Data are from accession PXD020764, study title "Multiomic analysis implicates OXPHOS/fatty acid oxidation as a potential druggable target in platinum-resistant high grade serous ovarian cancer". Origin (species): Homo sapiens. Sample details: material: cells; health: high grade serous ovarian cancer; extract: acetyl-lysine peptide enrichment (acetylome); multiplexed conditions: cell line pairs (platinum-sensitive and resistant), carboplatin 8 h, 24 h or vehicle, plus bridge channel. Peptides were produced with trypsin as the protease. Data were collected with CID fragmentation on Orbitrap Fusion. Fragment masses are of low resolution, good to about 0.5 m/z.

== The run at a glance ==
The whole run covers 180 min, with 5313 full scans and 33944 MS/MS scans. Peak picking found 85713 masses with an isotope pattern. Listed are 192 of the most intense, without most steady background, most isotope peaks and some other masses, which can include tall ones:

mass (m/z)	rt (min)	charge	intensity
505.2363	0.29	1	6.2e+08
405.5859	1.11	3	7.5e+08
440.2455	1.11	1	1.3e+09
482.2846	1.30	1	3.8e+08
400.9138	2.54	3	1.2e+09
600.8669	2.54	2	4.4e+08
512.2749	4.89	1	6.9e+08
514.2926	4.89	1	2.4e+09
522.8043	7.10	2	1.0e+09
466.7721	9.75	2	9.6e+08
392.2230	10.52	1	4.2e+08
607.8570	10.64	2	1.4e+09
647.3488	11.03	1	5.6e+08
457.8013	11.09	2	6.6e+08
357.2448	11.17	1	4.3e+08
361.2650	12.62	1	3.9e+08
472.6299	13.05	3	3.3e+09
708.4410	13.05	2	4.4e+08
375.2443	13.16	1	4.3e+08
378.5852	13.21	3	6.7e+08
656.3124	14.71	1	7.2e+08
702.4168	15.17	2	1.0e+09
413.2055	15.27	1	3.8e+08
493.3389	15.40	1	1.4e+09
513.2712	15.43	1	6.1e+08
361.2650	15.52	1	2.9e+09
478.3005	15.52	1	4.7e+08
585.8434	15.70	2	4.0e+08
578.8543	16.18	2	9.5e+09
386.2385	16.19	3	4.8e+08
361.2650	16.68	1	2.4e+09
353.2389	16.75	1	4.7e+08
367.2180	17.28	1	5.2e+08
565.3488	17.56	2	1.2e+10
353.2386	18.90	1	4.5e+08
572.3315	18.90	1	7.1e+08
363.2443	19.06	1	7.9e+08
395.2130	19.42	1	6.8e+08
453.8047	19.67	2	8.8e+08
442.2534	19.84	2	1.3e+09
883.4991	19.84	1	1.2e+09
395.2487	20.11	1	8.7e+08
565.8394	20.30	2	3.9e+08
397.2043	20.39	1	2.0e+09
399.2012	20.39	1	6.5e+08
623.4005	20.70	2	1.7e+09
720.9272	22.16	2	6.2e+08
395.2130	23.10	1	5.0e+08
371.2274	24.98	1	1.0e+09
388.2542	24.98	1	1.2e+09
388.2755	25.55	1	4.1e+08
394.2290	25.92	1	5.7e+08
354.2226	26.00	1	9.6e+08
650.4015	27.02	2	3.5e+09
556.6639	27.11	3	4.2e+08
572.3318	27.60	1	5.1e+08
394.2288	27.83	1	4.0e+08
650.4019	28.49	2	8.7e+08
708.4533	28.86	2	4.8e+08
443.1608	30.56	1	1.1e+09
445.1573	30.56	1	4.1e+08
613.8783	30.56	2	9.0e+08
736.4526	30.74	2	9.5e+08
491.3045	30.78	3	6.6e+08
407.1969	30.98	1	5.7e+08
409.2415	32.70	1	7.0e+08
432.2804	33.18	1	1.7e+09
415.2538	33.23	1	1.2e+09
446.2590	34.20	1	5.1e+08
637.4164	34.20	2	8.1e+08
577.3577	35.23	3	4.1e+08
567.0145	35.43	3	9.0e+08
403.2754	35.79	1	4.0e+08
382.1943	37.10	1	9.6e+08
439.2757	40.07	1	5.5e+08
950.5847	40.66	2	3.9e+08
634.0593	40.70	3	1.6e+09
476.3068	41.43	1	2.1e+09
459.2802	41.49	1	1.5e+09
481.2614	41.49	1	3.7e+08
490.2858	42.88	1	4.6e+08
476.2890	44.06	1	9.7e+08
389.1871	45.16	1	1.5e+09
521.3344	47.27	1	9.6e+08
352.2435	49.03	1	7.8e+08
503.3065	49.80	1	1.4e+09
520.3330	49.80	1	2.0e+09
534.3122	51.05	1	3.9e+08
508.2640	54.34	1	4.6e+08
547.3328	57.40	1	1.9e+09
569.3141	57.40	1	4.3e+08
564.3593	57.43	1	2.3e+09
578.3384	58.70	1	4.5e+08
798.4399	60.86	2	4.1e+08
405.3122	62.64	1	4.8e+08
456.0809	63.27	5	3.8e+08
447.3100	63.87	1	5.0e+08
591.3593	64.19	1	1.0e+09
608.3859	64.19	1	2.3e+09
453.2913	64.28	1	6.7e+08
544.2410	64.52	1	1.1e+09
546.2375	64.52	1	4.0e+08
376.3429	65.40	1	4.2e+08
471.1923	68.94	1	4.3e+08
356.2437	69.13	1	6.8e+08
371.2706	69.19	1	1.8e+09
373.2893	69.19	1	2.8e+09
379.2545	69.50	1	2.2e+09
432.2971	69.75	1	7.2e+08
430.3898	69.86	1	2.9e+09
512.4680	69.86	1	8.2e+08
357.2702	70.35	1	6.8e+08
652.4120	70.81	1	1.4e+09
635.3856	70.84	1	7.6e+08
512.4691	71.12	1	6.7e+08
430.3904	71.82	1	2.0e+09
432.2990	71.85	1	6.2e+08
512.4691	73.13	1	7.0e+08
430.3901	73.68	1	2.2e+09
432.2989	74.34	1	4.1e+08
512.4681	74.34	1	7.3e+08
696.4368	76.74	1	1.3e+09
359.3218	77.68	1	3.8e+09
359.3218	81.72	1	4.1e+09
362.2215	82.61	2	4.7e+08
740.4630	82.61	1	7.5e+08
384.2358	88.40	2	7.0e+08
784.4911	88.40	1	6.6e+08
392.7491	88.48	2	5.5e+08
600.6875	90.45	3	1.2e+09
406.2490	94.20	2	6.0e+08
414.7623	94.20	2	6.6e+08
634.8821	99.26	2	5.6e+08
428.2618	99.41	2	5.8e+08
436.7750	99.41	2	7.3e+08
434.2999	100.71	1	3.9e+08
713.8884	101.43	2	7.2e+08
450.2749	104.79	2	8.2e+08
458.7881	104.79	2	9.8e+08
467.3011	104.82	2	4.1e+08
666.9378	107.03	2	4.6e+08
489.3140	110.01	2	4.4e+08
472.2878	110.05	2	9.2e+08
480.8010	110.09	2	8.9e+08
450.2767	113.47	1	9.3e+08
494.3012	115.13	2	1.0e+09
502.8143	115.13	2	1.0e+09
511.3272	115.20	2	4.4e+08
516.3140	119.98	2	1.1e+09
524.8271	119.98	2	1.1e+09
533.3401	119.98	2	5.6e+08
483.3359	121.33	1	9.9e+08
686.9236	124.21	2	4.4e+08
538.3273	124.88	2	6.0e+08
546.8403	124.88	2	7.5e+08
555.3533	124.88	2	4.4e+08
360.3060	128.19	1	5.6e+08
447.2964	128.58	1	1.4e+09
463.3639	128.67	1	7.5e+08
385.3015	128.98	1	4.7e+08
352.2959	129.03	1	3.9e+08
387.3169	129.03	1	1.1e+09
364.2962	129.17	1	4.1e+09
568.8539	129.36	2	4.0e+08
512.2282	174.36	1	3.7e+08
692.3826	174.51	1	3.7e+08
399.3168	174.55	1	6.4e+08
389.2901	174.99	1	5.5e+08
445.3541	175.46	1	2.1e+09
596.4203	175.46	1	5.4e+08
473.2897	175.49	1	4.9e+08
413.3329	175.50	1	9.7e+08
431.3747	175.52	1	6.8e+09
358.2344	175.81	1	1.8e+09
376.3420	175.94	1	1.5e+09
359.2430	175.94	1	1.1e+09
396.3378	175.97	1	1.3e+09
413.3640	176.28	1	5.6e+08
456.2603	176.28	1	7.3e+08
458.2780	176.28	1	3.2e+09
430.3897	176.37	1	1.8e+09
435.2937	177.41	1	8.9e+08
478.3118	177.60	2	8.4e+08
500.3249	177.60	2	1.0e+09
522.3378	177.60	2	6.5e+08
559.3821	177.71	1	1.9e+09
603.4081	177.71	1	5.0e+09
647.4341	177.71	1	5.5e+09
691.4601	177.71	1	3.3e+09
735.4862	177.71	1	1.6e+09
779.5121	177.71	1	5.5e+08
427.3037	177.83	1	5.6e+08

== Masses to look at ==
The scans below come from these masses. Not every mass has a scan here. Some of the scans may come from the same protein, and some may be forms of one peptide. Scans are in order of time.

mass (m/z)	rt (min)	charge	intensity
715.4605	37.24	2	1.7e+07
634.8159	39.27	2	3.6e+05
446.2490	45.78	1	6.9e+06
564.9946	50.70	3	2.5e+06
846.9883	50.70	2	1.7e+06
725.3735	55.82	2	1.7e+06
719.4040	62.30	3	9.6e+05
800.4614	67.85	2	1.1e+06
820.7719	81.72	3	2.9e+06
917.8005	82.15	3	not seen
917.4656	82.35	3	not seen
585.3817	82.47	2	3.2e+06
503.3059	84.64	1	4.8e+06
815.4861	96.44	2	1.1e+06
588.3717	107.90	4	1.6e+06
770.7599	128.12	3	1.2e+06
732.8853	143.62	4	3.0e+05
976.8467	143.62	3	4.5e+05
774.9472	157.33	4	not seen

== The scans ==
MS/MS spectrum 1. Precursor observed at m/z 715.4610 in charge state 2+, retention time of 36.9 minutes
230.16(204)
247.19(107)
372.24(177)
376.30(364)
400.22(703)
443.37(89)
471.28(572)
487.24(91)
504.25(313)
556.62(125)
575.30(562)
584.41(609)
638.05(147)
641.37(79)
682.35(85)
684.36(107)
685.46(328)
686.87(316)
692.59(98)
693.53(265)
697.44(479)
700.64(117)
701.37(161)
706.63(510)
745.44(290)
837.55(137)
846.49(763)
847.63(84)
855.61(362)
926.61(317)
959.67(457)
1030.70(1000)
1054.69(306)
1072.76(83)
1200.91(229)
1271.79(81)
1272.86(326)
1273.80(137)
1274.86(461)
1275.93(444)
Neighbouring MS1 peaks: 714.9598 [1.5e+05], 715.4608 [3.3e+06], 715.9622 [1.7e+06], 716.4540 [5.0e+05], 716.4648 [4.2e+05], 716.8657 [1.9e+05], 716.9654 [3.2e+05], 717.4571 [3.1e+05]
Peak annotations: y1 +K[TMT6plex] 376.30, y6 846.49, y7 +L 959.67, y8 +A 1030.70, b1 +[TMT6plex]-K[Acetyl] 400.22, b2 +A 471.28, b3 +L 584.41, b4 +L 697.44, b8 1054.69, a1 372.24, a2 443.37, p-H2O++ 706.63, y6 M+1 847.63
Likeliest peptide: [TMT6plex]-K[Acetyl]ALLQAASK[TMT6plex], more likely than not, 70%
Protein: INO80 complex subunit D (INO80D, Q53TQ3), if the peptide is right

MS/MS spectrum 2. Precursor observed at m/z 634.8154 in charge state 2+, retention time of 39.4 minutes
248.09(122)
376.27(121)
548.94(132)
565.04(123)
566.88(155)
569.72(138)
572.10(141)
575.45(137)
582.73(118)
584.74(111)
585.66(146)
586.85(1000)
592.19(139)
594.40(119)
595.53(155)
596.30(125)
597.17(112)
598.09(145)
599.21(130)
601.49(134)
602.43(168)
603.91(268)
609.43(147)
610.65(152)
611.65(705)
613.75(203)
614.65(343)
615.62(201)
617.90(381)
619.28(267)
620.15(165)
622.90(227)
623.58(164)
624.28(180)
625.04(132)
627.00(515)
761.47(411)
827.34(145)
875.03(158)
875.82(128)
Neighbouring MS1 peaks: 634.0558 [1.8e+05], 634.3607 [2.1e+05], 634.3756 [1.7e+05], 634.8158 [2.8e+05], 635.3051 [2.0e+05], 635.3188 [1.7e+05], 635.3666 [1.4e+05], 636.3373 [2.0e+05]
Peak annotations: -
Likeliest peptide: no confident match

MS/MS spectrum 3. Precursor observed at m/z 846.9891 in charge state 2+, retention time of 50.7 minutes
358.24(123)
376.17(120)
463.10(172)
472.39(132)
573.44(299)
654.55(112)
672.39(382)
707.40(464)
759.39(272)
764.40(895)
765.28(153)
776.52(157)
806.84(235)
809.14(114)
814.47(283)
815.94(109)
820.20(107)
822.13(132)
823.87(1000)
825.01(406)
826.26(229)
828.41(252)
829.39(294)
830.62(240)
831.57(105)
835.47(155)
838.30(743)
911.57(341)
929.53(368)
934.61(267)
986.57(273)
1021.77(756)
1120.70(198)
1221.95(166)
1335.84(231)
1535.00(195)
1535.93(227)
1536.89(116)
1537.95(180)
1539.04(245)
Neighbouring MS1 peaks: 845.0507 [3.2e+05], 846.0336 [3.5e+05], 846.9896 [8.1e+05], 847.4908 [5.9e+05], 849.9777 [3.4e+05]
Peak annotations: y1 +K[TMT6plex] 376.17, y4 +PFS 707.40, y5 +G 764.40, y6 +K[Acetyl] 934.61, y7 +S 1021.77, y8 +V 1120.70, y10 +NT 1335.84, b1 +[TMT6plex]-Q 358.24, b2 +N 472.39, b3 +T 573.44, b4 +V 672.39, b5 +S 759.39, b6 +K[Acetyl] 929.53, b7 +G 986.57, b6-H2O 911.57, p-H2O++ 838.30, y5 M+1 765.28
Likeliest peptide: [TMT6plex]-QNTVSK[Acetyl]GPFSK[TMT6plex], almost certain, 99%
Protein: Histone acetyltransferase KAT6A (KAT6A, Q92794)

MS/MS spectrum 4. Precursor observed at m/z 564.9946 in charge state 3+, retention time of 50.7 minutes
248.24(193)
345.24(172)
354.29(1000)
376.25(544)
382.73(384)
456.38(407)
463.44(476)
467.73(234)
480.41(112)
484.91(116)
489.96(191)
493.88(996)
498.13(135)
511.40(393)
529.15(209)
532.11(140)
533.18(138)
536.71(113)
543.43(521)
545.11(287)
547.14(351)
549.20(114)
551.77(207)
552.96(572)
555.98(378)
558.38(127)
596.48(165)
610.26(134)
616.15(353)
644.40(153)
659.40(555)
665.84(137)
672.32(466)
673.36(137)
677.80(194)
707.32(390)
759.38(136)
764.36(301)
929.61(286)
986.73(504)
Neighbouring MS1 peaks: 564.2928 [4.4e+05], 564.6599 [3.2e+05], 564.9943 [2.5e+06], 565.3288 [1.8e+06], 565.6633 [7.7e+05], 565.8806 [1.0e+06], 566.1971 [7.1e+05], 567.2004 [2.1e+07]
The same neutral mass as scan 3, in a different charge state and at about the same time. The peaks in common include scan 3's b4, b5, b6, y1, y4 and y5.
Peak annotations: y1 +K[TMT6plex] 376.25, y2 +S 463.44, y3 +F 610.26, y4 +P 707.32, y4++ 354.29, y5 +G 764.36, y5++ 382.73, y6++ +K[Acetyl] 467.73, y7++ +S 511.40, b4 672.32, b5 +S 759.38, b6 +K[Acetyl] 929.61, b7++ +G 493.88, b9++ +PF 616.15, b10++ +S 659.40, y8-H2O++ 551.77, b6-H2O++ 456.38, b7-H2O++ 484.91, a4 644.40, b4 M+1 673.36
Likeliest peptide: [TMT6plex]-QNTVSK[Acetyl]GPFSK[TMT6plex], almost certain, 99%
Protein: Histone acetyltransferase KAT6A (KAT6A, Q92794)

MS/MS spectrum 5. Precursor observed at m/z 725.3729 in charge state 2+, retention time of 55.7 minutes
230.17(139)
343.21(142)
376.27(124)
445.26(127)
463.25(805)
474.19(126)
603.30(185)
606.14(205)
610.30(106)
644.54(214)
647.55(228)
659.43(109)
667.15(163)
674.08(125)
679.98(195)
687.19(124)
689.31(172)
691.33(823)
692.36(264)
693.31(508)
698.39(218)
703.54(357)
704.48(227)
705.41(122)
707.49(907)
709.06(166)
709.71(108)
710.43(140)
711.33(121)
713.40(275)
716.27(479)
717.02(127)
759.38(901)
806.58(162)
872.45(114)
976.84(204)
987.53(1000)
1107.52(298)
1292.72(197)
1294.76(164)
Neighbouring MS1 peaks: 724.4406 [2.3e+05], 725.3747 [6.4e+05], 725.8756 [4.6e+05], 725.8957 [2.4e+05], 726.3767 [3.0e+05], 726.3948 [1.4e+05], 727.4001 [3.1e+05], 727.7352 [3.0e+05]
Peak annotations: y3 +QC[Carbamidomethyl]R 463.25, y5 +LD 691.33, y6 +D 806.58, y8 +MK[Acetyl] 1107.52, b1 +[TMT6plex]-I 343.21, b2 +M 474.19, b3 +K[Acetyl] 644.54, b4 +D 759.38, b5 +L 872.45, b6 +D 987.53, y3-H2O 445.26, p-H2O++ 716.27, y5 M+1 692.36
Likeliest peptide: [TMT6plex]-IMK[Acetyl]DLDQC[Carbamidomethyl]R, almost certain, 99%
Protein: Protein S100-A10 (S100A10, P60903)

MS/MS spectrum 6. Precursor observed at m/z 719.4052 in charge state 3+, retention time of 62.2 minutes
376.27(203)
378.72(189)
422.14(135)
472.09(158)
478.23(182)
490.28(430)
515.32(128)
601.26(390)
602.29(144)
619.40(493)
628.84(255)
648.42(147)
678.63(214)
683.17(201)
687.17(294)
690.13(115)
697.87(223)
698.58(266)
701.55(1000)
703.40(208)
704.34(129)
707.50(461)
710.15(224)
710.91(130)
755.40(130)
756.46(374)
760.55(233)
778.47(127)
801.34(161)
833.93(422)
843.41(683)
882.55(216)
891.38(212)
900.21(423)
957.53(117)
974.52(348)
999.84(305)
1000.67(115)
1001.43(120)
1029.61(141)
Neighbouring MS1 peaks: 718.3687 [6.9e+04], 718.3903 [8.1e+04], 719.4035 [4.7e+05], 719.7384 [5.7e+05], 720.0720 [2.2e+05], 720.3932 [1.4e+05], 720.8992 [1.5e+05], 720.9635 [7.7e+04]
Peak annotations: y1 +K[TMT6plex] 376.27, y2 +N 490.28, y3 +E 619.40, y4 +H 756.46, y4++ 378.72, y5 +S 843.41, y7 +SV 1029.61, y7++ 515.32, y9++ +GK[Acetyl] 628.84, y10++ +V 678.63, y12++ +IS 778.47, b3 +[TMT6plex]-ELE 601.26, b5 +IS 801.34, b7 +VG 957.53, b13++ 833.93, b10-H2O++ 648.42, b12-H2O++ 760.55
Likeliest peptide: [TMT6plex]-ELEISVGK[Acetyl]SVSHENK[TMT6plex], almost certain, 99%
Protein: Histone acetyltransferase KAT6A (KAT6A, Q92794)

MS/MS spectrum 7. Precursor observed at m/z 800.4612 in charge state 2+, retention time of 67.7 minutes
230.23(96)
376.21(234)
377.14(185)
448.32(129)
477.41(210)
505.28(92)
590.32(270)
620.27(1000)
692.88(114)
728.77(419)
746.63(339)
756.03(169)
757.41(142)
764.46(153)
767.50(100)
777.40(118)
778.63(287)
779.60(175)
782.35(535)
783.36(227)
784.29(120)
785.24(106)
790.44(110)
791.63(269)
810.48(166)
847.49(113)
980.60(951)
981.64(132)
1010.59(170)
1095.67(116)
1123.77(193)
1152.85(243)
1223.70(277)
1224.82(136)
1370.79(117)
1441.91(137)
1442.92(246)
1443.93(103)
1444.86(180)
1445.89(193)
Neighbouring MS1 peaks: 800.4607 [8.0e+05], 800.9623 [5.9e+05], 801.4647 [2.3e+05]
Peak annotations: y1 +K[TMT6plex] 376.21, y2 +T 477.41, y3 +L 590.32, y5 +GY 810.48, y6 +K[Acetyl] 980.60, y7 +D 1095.67, y8 +G 1152.85, y9 +A 1223.70, b2 +[TMT6plex]-FA 448.32, b3 +G 505.28, b4 +D 620.27, b5 +K[Acetyl] 790.44, b6 +G 847.49, b7 +Y 1010.59, b8 +L 1123.77, p-H2O++ 791.63, y6 M+1 981.64, y9 M+1 1224.82
Likeliest peptide: [TMT6plex]-FAGDK[Acetyl]GYLTK[TMT6plex], almost certain, 99%
Protein: Protein S100-A10 (S100A10, P60903)

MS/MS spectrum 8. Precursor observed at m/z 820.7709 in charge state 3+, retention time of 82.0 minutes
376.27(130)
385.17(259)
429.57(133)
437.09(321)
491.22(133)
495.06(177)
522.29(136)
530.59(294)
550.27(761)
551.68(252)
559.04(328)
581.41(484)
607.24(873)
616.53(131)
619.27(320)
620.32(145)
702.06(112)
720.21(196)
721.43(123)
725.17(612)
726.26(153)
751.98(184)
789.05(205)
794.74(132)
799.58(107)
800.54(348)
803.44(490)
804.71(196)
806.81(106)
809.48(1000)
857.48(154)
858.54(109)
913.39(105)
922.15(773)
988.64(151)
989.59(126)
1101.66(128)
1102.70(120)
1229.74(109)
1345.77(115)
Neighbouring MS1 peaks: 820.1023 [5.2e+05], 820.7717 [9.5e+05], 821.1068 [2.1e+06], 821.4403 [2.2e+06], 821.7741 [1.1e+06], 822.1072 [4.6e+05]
Peak annotations: y1 +K[TMT6plex] 376.27, y2 +D 491.22, y4 +GA 619.27, y5 +T 720.21, y9++ 559.04, y10++ +D 616.53, b6 857.48, b6++ 429.57, b7 +M 988.64, b7++ 495.06, b8 +I 1101.66, b8++ 551.68, b9 +Q 1229.74, y4 M+1 620.32, b6 M+1 858.54
Likeliest peptide: [TMT6plex]-AGVK[Acetyl]MVMIQDGPQNTGADK[TMT6plex], almost certain, 99%
Protein: Far upstream element-binding protein 1 (FUBP1, Q96AE4)

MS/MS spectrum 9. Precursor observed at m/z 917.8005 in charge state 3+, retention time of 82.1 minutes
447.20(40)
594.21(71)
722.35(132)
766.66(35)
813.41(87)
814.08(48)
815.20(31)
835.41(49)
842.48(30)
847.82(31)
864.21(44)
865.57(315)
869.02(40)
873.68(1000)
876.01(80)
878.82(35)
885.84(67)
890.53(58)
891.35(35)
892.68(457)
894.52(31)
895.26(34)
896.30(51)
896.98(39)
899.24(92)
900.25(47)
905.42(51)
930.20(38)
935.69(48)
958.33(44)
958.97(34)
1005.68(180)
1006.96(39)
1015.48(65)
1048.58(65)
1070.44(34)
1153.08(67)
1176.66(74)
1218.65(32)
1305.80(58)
Peak annotations: y4 447.20, y5 +M[Oxidation] 594.21, y6 +Q 722.35, y7 +L 835.41, y8 +G 892.68, y9 +I 1005.68, y11 +NV 1218.65, b6 935.69, b7 +L 1048.58, b8 +Q 1176.66, b9 +E 1305.80, b13++ 873.68, b14++ +I 930.20
Likeliest peptide: [TMT6plex]-NFSDNQLQEGK[Acetyl]NVIGLQM[Oxidation]GTNR as its M+1 isotope, almost certain, 98%
Protein: Transgelin-2 (TAGLN2, P37802)

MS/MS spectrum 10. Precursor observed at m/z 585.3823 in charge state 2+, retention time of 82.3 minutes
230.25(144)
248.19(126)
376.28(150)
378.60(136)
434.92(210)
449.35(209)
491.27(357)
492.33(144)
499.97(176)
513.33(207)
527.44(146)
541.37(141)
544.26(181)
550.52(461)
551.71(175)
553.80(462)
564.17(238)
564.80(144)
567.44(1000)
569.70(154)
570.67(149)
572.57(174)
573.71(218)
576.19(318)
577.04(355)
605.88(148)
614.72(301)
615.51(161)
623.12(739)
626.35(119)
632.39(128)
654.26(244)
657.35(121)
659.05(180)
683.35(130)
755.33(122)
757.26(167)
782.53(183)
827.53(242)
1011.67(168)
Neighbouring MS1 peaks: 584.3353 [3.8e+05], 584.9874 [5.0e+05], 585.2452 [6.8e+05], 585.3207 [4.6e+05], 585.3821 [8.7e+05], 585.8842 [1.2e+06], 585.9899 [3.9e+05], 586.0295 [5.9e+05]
Peak annotations: y5 544.26, y6 +I 657.35, y8 +GI 827.53, b3 +[TMT6plex]-LGI 513.33, b4 +I 626.35, b5 +G 683.35, b6 +V 782.53, p-H2O++ 576.19
Likeliest peptide: [TMT6plex]-LGIIGVVNR, almost certain, 99%
Protein: Dynamin-1-like protein (DNM1L, O00429)

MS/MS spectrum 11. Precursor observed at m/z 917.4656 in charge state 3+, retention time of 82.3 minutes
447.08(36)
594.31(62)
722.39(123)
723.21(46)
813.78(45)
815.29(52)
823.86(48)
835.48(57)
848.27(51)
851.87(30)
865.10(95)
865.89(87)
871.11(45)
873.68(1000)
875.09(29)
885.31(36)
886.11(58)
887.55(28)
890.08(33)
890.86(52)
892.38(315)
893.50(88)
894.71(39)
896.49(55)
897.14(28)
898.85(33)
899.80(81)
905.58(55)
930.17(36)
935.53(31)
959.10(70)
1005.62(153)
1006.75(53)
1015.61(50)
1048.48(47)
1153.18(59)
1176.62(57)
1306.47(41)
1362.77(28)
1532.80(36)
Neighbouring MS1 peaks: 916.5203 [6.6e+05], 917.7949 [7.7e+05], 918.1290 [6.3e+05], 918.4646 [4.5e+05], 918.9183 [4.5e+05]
Peak annotations: y5 594.31, y6 +Q 722.39, y7 +L 835.48, y8 +G 892.38, y9 +I 1005.62, y15++ 851.87, b6 935.53, b7 +L 1048.48, b8 +Q 1176.62, b10 +EG 1362.77, b11 +K[Acetyl] 1532.80, b12++ +N 823.86, b13++ +V 873.68, b14++ +I 930.17, y16-H2O++ or y16-NH3++ 899.80, y6 M+1 723.21, y8 M+1 893.50, y9 M+1 1006.75
Likeliest peptide: [TMT6plex]-NFSDNQLQEGK[Acetyl]NVIGLQM[Oxidation]GTNR, almost certain, 99%
Protein: Transgelin-2 (TAGLN2, P37802)

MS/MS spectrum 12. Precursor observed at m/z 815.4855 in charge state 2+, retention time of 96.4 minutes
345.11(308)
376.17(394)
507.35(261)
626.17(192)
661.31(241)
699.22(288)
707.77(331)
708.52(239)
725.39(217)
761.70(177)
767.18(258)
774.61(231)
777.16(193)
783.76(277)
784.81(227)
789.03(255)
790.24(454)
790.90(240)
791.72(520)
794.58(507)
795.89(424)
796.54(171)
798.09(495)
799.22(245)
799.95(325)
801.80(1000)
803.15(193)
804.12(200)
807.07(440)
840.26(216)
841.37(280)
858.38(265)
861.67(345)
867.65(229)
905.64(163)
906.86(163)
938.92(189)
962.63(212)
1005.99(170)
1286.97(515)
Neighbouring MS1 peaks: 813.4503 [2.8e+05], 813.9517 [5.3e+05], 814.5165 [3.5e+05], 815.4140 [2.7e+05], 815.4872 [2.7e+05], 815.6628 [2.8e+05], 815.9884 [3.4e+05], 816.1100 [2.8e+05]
Peak annotations: y1 +K[TMT6plex] 376.17, y2 +M 507.35, y4 +K[Acetyl]I 790.24, y5 +D 905.64, b1 +[TMT6plex]-D 345.11, b4 +PLA 626.17, b5 +V 725.39, b6 +D 840.26
Likeliest peptide: [TMT6plex]-DPLAVDK[Acetyl]IMK[TMT6plex], almost certain, 99%
Protein: Protein S100-A10 (S100A10, P60903)

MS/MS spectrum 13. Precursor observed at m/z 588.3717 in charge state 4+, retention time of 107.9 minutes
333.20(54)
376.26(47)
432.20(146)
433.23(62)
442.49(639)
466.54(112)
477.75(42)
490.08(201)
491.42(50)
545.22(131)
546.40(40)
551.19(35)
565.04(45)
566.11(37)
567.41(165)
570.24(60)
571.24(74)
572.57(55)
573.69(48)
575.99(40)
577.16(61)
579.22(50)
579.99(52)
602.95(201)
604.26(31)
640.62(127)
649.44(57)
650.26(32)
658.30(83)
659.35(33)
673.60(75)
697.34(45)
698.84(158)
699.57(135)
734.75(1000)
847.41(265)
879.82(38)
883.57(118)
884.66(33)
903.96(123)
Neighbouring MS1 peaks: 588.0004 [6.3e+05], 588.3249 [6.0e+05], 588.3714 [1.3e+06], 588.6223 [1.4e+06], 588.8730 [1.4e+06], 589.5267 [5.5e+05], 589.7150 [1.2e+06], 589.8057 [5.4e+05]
Peak annotations: y3 +ASR 333.20, y4 +V 432.20, y5 +L 545.22, y6 +L 658.30, y8 +PQ 883.57, y8++ 442.49, y9++ +A 477.75, b10++ 649.44, b11++ +V 698.84, b11+++ 466.54, b12++ +A 734.75, b12+++ 490.08, b14++ +PQ 847.41, b15++ +L 903.96, b15+++ 602.95, y5 M+1 546.40, y6 M+1 659.35, y8 M+1 884.66
Likeliest peptide: [TMT6plex]-HLLLLRPPGAVAPQLLVASR, highly likely, 90%
Protein: BLOC-2 complex member HPS6 (HPS6, Q86YV9)

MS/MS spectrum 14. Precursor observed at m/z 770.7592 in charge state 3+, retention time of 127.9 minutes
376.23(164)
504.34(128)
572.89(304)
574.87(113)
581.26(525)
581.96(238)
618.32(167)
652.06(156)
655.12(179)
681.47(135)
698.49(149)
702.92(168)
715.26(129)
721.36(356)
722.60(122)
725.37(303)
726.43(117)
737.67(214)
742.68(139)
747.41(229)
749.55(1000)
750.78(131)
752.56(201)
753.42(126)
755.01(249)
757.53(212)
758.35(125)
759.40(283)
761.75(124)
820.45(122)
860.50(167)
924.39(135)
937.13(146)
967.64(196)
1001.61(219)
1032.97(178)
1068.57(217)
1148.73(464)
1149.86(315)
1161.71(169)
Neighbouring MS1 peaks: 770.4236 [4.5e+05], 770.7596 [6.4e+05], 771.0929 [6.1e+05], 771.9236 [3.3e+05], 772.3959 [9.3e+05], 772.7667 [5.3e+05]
Peak annotations: y1 +K[TMT6plex] 376.23, y2 +Q 504.34, y3 +N 618.32, y4 +E 747.41, y5 +L 860.50, y8 +PGF 1161.71, y8++ 581.26, y9++ +F 655.12, b6 1001.61, b7 +F 1148.73, b7++ 574.87, b9++ +PG 652.06, b10++ +F 725.37, b14++ 967.64, b7 M+1 1149.86
Likeliest peptide: [TMT6plex]-VLMEK[Acetyl]EFPGFLENQK[TMT6plex] as its M+1 isotope, almost certain, 99%
Protein: Protein S100-A10 (S100A10, P60903)

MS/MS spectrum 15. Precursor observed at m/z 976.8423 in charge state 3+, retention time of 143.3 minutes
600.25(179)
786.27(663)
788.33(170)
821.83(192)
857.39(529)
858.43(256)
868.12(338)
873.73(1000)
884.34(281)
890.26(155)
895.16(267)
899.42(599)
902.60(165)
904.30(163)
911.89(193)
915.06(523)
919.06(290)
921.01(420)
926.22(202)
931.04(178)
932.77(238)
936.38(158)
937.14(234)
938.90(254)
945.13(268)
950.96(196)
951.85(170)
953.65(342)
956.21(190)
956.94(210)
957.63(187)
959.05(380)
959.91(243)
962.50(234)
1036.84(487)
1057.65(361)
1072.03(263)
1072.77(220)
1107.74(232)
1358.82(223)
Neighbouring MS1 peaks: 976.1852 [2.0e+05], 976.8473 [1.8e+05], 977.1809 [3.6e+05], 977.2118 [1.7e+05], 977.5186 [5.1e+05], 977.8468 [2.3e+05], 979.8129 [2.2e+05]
Peak annotations: y5 600.25, y7 +AW 857.39, y9 +HL 1107.74, y16++ 936.38, b5 788.33, b8 +LGV 1057.65, b11 +SVD 1358.82, b15++ 911.89, b17++ +HL 1036.84, b18++ +A 1072.03, b15-H2O++ 902.60, y13++ or y6 786.27, y7 M+1 858.43
Likeliest peptide: [TMT6plex]-LGC[Carbamidomethyl]EVLGVSVDSQFTHLAWINTPR, highly likely, 90%
Protein: Peroxiredoxin-2 (PRDX2, P32119)

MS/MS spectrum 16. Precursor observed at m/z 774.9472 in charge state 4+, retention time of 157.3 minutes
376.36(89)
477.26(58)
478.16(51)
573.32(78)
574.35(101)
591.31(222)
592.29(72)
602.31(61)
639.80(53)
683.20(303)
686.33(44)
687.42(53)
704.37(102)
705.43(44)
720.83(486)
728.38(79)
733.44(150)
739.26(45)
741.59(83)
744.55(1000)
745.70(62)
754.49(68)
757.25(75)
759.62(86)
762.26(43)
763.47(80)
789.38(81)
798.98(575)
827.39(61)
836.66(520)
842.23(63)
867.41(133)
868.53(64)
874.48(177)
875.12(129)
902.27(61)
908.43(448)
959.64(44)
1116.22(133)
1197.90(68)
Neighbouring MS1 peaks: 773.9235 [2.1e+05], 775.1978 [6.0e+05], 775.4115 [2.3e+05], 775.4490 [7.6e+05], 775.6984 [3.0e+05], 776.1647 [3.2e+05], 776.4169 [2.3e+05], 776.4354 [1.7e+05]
Peak annotations: y1 +K[TMT6plex] 376.36, y2 +T 477.26, y3 +N 591.31, y4 +I 704.37, y5 +Y 867.41, y12++ 789.38, b17+++ 720.83, b18+++ +A 744.55, b21+++ +YIN 874.48, y3-H2O 573.32, y3-NH3 574.35, y4-H2O 686.33, y4-NH3 687.42, y10++ or b16+++ 683.20, y3 M+1 592.29, y4 M+1 705.43, y5 M+1 868.53
Likeliest peptide: [TMT6plex]-RLPVTNEMVHNLVAIELAYINTK[TMT6plex], highly likely, 95%
Protein: Dynamin-1-like protein (DNM1L, O00429)

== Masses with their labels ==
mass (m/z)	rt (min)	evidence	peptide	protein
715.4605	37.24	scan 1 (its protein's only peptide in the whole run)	[TMT6plex]-K[Acetyl]ALLQAASK[TMT6plex] (uncertain)	INO80D, if the peptide is right (rests on one peptide)
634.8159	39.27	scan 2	unknown	-
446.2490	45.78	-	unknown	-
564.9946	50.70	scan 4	[TMT6plex]-QNTVSK[Acetyl]GPFSK[TMT6plex]	KAT6A
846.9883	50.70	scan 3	[TMT6plex]-QNTVSK[Acetyl]GPFSK[TMT6plex]	KAT6A
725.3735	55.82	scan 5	[TMT6plex]-IMK[Acetyl]DLDQC[Carbamidomethyl]R	S100A10
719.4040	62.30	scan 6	[TMT6plex]-ELEISVGK[Acetyl]SVSHENK[TMT6plex]	KAT6A
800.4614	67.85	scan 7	[TMT6plex]-FAGDK[Acetyl]GYLTK[TMT6plex]	S100A10
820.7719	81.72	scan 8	[TMT6plex]-AGVK[Acetyl]MVMIQDGPQNTGADK[TMT6plex]	FUBP1
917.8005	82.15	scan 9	[TMT6plex]-NFSDNQLQEGK[Acetyl]NVIGLQM[Oxidation]GTNR as its M+1 isotope	TAGLN2
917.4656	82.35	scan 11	[TMT6plex]-NFSDNQLQEGK[Acetyl]NVIGLQM[Oxidation]GTNR	TAGLN2
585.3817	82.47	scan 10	[TMT6plex]-LGIIGVVNR	DNM1L
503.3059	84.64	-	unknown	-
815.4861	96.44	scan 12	[TMT6plex]-DPLAVDK[Acetyl]IMK[TMT6plex]	S100A10
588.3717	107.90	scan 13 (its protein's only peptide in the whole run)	[TMT6plex]-HLLLLRPPGAVAPQLLVASR	HPS6 (rests on one peptide)
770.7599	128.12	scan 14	[TMT6plex]-VLMEK[Acetyl]EFPGFLENQK[TMT6plex] as its M+1 isotope	S100A10
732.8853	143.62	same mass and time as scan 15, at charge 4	[TMT6plex]-LGC[Carbamidomethyl]EVLGVSVDSQFTHLAWINTPR	PRDX2
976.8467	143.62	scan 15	[TMT6plex]-LGC[Carbamidomethyl]EVLGVSVDSQFTHLAWINTPR	PRDX2
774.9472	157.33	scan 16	[TMT6plex]-RLPVTNEMVHNLVAIELAYINTK[TMT6plex]	DNM1L

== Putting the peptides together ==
- Scans 3, 4 and 6: 2 peptides of Histone acetyltransferase KAT6A (KAT6A, Q92794). These scans cover residues 345-355 and 808-822 of its 2004 residues.
- Scans 5, 7, 12 and 14: 4 peptides of Protein S100-A10 (S100A10, P60903). These scans cover residues 19-28 and 33-63 of its 97 residues.
- Scans 10 and 16: 2 peptides of Dynamin-1-like protein (DNM1L, O00429). These scans cover residues 239-247 and 475-497 of its 736 residues.